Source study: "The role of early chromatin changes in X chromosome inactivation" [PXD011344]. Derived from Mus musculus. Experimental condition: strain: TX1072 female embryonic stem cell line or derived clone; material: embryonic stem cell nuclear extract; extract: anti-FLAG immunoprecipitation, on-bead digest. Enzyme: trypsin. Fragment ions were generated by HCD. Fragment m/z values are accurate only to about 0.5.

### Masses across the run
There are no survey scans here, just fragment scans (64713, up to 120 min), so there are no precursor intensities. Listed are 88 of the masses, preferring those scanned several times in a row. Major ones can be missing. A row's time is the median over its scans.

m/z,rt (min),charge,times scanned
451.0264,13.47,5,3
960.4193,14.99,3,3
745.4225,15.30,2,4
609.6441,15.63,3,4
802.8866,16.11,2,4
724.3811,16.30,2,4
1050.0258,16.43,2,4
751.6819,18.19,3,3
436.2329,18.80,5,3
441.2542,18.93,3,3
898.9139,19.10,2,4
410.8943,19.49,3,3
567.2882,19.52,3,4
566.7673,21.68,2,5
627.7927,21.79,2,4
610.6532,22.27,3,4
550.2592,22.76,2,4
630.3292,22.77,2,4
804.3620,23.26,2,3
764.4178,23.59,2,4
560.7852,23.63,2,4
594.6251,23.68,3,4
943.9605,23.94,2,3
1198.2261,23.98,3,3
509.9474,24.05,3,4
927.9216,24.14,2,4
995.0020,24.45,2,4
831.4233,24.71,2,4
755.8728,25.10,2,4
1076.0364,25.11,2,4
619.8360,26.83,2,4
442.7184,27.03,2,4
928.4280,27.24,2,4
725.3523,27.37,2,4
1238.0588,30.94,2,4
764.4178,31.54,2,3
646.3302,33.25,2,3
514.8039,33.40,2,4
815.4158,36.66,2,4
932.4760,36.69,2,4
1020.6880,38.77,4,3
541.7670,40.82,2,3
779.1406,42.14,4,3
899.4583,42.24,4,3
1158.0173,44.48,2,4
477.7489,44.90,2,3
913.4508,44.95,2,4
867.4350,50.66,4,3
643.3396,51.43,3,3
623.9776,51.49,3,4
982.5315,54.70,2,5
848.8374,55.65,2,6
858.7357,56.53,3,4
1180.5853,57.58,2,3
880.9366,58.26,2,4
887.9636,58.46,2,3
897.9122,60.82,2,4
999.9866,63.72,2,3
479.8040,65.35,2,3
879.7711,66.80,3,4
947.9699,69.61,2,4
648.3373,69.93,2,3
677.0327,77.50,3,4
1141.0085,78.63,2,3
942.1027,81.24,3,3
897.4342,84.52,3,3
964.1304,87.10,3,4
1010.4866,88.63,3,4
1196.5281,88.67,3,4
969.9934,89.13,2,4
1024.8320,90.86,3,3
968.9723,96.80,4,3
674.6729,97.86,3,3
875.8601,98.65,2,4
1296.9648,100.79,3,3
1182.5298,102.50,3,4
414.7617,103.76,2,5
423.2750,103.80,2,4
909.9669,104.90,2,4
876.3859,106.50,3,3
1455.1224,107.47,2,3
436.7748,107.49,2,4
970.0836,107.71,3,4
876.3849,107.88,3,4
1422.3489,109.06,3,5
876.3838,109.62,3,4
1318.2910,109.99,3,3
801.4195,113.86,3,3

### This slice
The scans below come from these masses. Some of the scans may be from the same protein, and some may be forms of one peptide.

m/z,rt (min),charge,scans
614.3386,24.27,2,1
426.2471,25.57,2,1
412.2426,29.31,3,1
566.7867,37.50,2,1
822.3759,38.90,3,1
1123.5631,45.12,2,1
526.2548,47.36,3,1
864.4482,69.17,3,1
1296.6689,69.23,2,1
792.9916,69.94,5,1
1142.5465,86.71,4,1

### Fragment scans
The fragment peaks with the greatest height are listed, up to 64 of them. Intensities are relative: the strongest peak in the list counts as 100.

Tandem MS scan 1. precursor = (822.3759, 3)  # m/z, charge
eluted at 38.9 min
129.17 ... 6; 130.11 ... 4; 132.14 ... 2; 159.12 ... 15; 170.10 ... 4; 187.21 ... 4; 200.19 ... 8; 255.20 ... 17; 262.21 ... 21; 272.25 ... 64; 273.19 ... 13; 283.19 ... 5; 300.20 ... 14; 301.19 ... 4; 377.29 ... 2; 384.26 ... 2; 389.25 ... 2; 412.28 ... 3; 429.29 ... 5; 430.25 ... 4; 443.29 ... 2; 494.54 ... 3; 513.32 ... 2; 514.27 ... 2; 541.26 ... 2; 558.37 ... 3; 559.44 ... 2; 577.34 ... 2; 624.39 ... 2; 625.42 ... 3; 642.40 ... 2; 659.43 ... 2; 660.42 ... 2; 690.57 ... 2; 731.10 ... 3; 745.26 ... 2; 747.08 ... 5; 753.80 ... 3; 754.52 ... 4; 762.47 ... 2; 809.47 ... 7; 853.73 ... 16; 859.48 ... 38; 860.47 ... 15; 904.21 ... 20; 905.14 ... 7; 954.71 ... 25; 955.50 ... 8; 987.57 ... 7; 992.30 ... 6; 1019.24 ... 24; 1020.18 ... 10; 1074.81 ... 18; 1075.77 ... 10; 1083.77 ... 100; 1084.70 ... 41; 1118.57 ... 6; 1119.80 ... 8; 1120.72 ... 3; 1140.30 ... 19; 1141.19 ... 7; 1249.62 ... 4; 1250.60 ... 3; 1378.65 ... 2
Matches:
#1 WIEETTAQQEMMKPGQAEDSR (99%)
Identified fragments: 1083.77 y19++ | 272.25 a2+ | 859.48 y8+ | 954.71 y17++ | 1019.24 y18++ | 262.21 y2+ | 904.21 y16++ | 1140.30 y20++ | 1074.81 y19-H2O++ | 853.73 y15++ | 860.47 y8+ 13C | 159.12 W immonium | 300.20 b2+ | 987.57 y9+ | 1118.57 y10+ | 429.29 b3+ | 1249.62 y11+ | 753.80 y13++ | 494.54 y9++ | 731.10 b12-H2O++ | 1250.60 y11+ 13C | 625.42 y11++ | 558.37 b4+ | 577.34 y5+ | 659.43 b5+ | 762.47 y7+ | 377.29 y3+ | 1378.65 y12+

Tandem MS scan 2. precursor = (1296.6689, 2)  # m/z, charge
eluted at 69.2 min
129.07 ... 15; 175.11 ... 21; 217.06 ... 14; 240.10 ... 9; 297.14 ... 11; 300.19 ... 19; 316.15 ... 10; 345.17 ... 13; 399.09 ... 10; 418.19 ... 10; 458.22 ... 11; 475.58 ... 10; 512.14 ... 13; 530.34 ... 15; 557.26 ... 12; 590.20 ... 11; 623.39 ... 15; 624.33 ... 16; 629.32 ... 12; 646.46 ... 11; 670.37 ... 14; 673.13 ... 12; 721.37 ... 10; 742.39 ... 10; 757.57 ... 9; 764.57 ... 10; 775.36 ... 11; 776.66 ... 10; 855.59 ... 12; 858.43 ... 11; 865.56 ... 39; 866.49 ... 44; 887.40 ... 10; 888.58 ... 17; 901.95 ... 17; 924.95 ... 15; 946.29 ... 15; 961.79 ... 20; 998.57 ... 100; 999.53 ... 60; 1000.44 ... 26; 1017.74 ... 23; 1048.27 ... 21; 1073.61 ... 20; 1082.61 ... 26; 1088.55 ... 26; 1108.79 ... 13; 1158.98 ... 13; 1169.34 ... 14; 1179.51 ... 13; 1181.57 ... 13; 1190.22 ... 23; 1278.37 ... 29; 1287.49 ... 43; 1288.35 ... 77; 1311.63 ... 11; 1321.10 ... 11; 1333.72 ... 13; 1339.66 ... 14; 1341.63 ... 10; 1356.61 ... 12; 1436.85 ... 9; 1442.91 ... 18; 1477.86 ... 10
Matches:
#1 VLSEQLSQQTELFAEIERNQTK with an M+1 precursor (98%)
Identified fragments: 1287.49 parent-H2O++ | 1088.55 y9+ | 1017.74 y8+ | 1190.22 y20++ | 961.79 y16++ | 300.19 b3+ | 888.58 y7+ | 129.07 y1-H2O+ | 1339.66 b12-NH3+ | 670.37 b6+ | 1108.79 b19++ | 629.32 y5-NH3+ | 557.26 b5+ | 1356.61 b12+ | 646.46 y5+ | 775.36 y6+ | 1477.86 y12+ | 757.57 b7+

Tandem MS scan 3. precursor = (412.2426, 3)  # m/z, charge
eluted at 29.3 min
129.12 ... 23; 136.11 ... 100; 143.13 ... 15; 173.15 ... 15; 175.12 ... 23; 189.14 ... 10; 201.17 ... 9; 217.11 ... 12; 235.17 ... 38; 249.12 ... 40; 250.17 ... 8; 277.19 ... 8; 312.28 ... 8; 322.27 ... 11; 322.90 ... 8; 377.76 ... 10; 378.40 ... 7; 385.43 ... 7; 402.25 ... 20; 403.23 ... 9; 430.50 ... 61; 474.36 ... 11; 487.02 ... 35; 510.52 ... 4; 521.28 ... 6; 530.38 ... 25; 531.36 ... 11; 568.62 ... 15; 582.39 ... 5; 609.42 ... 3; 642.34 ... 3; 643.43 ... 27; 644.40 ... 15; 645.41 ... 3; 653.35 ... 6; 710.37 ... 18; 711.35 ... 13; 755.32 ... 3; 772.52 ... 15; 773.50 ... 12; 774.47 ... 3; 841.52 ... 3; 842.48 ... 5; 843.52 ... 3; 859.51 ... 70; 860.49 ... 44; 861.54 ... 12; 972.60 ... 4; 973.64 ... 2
Matches:
#1 VYISELKNIR (99%)
Identified fragments: 136.11 Y immonium | 859.51 y7+ | 430.50 y7++ | 860.49 y7+ 13C | 235.17 a2+ | 487.02 y8++ | 643.43 y5+ | 530.38 y4+ | 175.12 y1+ | 402.25 y3+ | 772.52 y6+ | 568.62 y9++ | 531.36 y4+ 13C | 322.27 y5++ | 474.36 b8++ | 377.76 y6-H2O++ | 842.48 y7-NH3+ | 972.60 y8+ | 841.52 y7-H2O+ | 973.64 y8+ 13C

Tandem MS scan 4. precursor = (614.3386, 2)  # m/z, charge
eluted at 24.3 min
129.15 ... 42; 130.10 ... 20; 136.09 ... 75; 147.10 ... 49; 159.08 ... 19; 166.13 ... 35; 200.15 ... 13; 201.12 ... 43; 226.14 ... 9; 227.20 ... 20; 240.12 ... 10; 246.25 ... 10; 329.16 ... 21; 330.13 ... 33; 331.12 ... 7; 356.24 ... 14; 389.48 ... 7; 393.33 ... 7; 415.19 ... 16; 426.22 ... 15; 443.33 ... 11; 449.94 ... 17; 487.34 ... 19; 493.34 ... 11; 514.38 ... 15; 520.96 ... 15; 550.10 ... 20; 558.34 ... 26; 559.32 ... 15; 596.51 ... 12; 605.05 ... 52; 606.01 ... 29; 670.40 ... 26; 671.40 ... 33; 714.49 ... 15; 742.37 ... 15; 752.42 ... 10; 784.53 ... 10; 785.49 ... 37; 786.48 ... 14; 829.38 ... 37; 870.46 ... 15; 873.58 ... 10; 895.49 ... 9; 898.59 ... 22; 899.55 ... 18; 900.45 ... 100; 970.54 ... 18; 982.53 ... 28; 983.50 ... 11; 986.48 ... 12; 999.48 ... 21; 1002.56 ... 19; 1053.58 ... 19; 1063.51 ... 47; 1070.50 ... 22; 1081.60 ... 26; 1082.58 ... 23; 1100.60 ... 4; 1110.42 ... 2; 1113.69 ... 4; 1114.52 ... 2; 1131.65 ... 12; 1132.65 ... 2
Matches:
#1 ISELLQGSAGPR (95%)
Identified fragments: 605.05 parent-H2O++ | 201.12 b2+ | 785.49 y8+ | 330.13 b3+ | 898.59 y9+ | 329.16 y3+ | 1053.58 b11+ | 487.34 y5+ | 449.94 y9++ | 415.19 a4+ | 514.38 y10++ | 786.48 y8+ 13C | 443.33 b4+ | 393.33 y8++

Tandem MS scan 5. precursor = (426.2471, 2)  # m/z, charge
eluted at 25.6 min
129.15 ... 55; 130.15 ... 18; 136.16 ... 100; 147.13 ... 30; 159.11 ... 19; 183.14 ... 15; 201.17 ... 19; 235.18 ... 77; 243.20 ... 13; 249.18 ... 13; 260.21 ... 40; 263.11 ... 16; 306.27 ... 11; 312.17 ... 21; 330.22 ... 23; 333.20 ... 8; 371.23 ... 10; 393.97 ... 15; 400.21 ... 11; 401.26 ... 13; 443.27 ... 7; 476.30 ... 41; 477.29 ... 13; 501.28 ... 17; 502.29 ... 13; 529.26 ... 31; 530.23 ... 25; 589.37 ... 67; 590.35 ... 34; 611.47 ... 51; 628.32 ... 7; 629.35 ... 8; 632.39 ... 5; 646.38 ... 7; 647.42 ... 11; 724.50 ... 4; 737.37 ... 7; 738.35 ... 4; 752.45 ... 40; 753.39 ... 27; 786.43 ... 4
Relative to scan 3, this peptide measures about 383.23 Da lighter. Moved by the same mass: scan 3's y4+ to 147.13 (y1+ here), y5+ to 260.21 (y2+ here), y7+ to 476.30 (y4+ here), y8+ to 589.37 (y5+ here).
Matches:
#1 VYISELK (99%)
Identified fragments: 136.16 Y immonium | 235.18 a2+ | 589.37 y5+ | 129.15 y1-H2O+ | 476.30 y4+ | 752.45 y6+ | 260.21 y2+ | 590.35 y5+ 13C | 147.13 y1+ | 263.11 b2+ | 477.29 y4+ 13C | 243.20 y2-NH3+ | 371.23 y3-H2O+

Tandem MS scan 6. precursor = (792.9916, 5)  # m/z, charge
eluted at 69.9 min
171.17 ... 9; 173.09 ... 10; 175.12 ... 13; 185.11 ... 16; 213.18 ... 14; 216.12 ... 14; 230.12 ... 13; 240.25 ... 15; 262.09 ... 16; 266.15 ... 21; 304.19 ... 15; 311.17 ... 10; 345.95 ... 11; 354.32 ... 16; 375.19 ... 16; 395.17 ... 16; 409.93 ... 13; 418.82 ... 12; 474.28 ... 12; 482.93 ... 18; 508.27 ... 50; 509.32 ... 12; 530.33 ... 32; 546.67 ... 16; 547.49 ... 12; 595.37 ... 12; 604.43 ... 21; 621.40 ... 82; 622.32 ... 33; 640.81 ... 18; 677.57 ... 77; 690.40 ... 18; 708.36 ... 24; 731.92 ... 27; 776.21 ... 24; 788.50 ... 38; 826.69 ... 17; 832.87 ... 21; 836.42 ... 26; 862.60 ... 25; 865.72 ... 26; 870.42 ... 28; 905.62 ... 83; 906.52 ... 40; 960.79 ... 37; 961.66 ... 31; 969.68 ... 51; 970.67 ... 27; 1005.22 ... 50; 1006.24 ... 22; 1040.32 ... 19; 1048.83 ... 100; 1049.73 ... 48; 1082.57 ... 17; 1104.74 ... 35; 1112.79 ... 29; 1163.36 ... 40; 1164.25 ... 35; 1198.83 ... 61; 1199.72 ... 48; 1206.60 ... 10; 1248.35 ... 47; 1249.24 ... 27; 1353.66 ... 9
Matches:
#1 HQELLSQQQNFIVATQSAQSFLDQHSHNLTPEER (99%)
Identified fragments: 1048.83 y18++ | 905.62 y15++ | 621.40 b5+ | 677.57 b11++ | 1198.83 y21++ | 969.68 y16++ | 1005.22 y17++ | 508.27 b4+ | 1248.35 y22++ | 1163.36 y20++ | 788.50 y13++ | 960.79 b25+++ | 622.32 b5+ 13C | 530.33 y4+ | 1112.79 y19++ | 870.42 y23+++ | 731.92 y12++ | 836.42 b7+ | 708.36 b6+ | 266.15 b2+ | 482.93 b8++ | 690.40 b6-H2O+ | 1082.57 y9+ | 395.17 b3+ | 304.19 y2+ | 175.12 y1+ | 418.82 b7++ | 509.32 b4+ 13C | 311.17 b5++ | 1206.60 b10+ | 1353.66 b11+

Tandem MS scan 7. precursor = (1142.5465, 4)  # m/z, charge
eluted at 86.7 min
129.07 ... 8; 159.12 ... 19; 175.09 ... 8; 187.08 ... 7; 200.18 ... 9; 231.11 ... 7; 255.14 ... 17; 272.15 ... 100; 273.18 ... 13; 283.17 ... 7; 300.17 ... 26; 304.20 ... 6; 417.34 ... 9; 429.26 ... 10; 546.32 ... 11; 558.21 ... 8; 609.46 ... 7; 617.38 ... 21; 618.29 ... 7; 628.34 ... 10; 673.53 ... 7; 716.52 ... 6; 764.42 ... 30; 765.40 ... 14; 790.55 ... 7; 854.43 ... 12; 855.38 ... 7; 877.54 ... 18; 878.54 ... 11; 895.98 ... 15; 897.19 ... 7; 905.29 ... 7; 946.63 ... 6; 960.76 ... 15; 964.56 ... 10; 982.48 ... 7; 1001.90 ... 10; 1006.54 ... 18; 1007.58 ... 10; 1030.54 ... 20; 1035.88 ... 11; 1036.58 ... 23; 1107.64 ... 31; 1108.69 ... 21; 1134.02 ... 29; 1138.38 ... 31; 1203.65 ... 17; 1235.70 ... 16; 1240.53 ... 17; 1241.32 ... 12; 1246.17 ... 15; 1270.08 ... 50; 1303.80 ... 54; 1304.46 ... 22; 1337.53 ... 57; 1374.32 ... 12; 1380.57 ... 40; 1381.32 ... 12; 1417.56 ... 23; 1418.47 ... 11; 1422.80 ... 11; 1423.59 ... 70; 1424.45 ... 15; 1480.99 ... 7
Matches:
#1 WIEETTAQQEMMKPGQAEDSRVLSEQ[Deamidated]LSQQTELFAEIER (20%)
#2 WIEETTAQQEMMKPGQAEDSRVLSEQLSQ[Deamidated]QTELFAEIER (20%)
#3 WIEETTAQQEMMKPGQAEDSR[Deamidated]VLSEQLSQQTELFAEIER (15%)
#4 WIEETTAQ[Deamidated]QEMMKPGQAEDSRVLSEQLSQQTELFAEIER (15%)
#5 something unlisted (30%)
Too few site-determining ions to place the modification firmly.
Identified fragments, taking the likeliest candidate: 272.15 a2+ | 1423.59 y37+++ | 1337.53 y35+++ | 1303.80 y34+++ | 1270.08 y33+++ | 1380.57 y36+++ | 1138.38 parent-H2O++++ | 1107.64 y9+ | 764.42 y6+ | 300.17 b2+ | 617.38 y5+ | 1108.69 y9+ 13C | 1030.54 y27+++ | 159.12 W immonium | 877.54 y7+ | 1006.54 y8+ | 1203.65 y31+++ | 1240.53 y21++ or y32-H2O+++ | 1235.70 y10+ | 765.40 y6+ 13C | 878.54 y7+ 13C | 546.32 y4+ | 429.26 b3+ | 1007.58 y8+ 13C | 417.34 y3+ | 558.21 b4+ | 175.09 y1+ | 283.17 b2-NH3+ | 618.29 y5+ 13C | 304.20 y2+

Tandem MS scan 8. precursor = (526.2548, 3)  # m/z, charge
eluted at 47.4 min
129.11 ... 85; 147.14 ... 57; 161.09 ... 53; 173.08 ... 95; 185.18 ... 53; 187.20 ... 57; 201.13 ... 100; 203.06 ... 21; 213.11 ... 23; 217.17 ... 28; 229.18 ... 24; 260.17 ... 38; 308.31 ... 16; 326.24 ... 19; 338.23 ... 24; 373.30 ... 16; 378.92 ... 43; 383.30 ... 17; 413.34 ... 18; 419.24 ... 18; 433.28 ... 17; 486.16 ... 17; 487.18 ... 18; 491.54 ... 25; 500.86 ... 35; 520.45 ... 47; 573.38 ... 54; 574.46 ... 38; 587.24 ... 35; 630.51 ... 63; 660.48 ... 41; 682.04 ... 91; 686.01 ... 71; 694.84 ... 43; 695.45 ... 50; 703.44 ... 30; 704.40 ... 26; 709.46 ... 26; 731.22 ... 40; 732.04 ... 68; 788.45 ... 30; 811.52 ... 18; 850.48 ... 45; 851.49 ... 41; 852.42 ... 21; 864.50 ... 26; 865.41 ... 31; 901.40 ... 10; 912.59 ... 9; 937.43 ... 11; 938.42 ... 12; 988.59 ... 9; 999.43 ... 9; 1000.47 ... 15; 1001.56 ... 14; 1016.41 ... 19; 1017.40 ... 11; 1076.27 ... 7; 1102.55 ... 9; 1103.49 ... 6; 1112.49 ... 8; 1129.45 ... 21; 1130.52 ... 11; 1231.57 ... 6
Matches:
#1 STEDGSHDDLFLIK (99%)
Identified fragments: 129.11 y1-H2O+ | 630.51 y11++ | 147.14 y1+ | 187.20 y3++ | 161.09 a2+ | 694.84 y12++ | 260.17 y2+ | 500.86 y8++ | 217.17 b4++ | 433.28 b4+ | 373.30 y3+ | 1000.47 y8+

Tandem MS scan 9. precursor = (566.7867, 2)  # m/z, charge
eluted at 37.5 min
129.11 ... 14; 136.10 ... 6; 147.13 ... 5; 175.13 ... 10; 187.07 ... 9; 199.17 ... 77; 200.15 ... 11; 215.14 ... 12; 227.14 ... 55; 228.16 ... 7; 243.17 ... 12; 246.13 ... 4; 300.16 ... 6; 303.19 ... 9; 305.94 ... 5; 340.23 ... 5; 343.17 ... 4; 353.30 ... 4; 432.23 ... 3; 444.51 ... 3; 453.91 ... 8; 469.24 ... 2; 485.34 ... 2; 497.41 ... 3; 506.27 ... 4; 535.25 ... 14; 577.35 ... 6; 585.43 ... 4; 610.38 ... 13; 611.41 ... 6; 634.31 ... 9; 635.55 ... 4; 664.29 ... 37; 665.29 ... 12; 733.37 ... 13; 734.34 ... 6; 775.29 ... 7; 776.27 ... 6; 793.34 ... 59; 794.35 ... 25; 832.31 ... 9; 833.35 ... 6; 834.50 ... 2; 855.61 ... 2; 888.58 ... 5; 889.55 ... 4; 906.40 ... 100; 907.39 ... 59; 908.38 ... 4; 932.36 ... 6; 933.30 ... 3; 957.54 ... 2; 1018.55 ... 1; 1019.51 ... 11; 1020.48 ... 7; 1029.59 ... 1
Matches:
#1 LLLEECEQR (99%)
Identified fragments: 906.40 y7+ | 199.17 a2+ | 907.39 y7+ 13C | 793.34 y6+ | 227.14 b2+ | 664.29 y5+ | 794.35 y6+ 13C | 535.25 y4+ | 665.29 y5+ 13C | 1019.51 y8+ | 175.13 y1+ | 303.19 y2+ | 453.91 y7++ | 775.29 y6-H2O+ | 1020.48 y8+ 13C | 340.23 b3+ | 432.23 y3+ | 469.24 b4+

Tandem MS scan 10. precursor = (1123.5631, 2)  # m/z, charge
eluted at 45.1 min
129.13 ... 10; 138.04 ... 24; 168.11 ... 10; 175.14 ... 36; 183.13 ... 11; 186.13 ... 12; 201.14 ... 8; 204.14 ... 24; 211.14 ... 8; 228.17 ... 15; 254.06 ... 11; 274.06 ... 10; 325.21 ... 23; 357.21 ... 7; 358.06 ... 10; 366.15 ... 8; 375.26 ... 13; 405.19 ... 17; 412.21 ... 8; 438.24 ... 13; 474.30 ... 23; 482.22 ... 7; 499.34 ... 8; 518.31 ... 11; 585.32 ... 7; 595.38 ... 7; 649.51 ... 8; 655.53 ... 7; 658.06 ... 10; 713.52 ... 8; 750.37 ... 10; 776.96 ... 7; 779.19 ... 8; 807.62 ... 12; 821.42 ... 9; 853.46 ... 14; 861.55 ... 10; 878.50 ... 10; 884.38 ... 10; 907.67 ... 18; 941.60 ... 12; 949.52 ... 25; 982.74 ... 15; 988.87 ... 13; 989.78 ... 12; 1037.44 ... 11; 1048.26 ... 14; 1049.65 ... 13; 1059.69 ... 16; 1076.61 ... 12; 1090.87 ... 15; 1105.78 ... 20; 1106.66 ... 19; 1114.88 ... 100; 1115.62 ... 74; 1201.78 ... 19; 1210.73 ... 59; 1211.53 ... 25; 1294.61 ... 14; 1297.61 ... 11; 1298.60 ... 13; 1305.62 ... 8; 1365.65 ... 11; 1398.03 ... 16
Matches:
#1 VQVQSNRENLEQAFEVAER (90%)
Identified fragments: 1114.88 parent-H2O++ | 175.14 y1+ | 949.52 y8+ | 474.30 y4+ | 228.17 b2+ | 438.24 b4-NH3+ | 375.26 y3+ | 941.60 b8+ | 1037.44 b9-H2O+ | 1297.61 b11+ | 750.37 y6+ | 821.42 y7+ | 1305.62 y11+ | 649.51 b11++ | 713.52 b12++ | 211.14 b2-NH3+ | 357.21 y3-H2O+ | 585.32 y5-H2O+

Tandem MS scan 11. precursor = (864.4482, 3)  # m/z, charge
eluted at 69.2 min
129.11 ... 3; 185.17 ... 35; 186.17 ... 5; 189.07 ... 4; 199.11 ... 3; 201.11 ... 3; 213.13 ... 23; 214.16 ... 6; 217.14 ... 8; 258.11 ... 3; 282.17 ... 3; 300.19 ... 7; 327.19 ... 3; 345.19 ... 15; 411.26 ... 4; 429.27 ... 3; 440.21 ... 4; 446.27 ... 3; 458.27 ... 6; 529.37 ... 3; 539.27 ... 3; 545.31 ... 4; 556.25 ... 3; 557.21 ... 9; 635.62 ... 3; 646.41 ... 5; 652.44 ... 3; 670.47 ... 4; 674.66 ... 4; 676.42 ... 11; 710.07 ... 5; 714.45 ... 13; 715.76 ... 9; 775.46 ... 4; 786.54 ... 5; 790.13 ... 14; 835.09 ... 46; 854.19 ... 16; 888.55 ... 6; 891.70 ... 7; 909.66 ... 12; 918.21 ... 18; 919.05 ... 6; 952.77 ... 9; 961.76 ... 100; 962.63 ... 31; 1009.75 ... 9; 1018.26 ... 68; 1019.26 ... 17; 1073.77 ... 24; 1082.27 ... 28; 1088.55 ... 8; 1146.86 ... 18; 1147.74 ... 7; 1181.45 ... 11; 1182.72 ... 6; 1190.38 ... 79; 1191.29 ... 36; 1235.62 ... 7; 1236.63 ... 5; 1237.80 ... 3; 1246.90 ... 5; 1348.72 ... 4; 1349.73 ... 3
Matches:
#1 VLSEQLSQQTELFAEIERNQTK (99%)
Identified fragments: 961.76 y16++ | 1190.38 y20++ | 1018.26 y17++ | 185.17 a2+ | 1082.27 y18++ | 213.13 b2+ | 918.21 y15++ | 1146.86 y19++ | 854.19 y14++ | 790.13 y13++ | 1181.45 y20-H2O++ or y20-NH3++ | 557.21 b5+ | 952.77 y16-H2O++ or y16-NH3++ | 1088.55 y9+ | 1235.62 y10+ | 300.19 b3+ | 888.55 y7+ | 1246.90 y21++ | 1236.63 y10+ 13C | 646.41 y5+ | 411.26 b4-H2O+ | 775.46 y6+ | 1348.72 y11+ | 1349.73 y11+ 13C | 429.27 b4+ | 282.17 b3-H2O+ | 652.44 b6-H2O+ | 539.27 b5-H2O+ | 129.11 y1-H2O+

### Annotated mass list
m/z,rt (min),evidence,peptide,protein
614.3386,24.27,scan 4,ISELLQGSAGPR,Kif26b
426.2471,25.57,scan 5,VYISELK,Macf1
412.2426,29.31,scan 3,VYISELKNIR,Macf1
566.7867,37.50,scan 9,LLLEECEQR,Macf1
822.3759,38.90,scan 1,WIEETTAQQEMMKPGQAEDSR,Macf1
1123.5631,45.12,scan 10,VQVQSNRENLEQAFEVAER,Macf1
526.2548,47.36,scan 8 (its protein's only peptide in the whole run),STEDGSHDDLFLIK,Zcchc7 (rests on one peptide)
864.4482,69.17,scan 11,VLSEQLSQQTELFAEIERNQTK,Macf1
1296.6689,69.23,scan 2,VLSEQLSQQTELFAEIERNQTK with an M+1 precursor,Macf1
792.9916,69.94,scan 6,HQELLSQQQNFIVATQSAQSFLDQHSHNLTPEER,a variant or close relative of Macf1
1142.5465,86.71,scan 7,WIEETTAQQEMMKPGQAEDSRVLSEQ[Deamidated]LSQQTELFAEIER (only a guess),"Macf1, if the peptide is right"

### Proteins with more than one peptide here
- Scans 1, 2, 3, 5, 6, 9, 10 and 11: 7 peptides of Microtubule-actin cross-linking factor 1, isoforms 1/2/3/4 (Macf1, Q9QXZ0) or of its close relatives. Scan 7 may belong here too.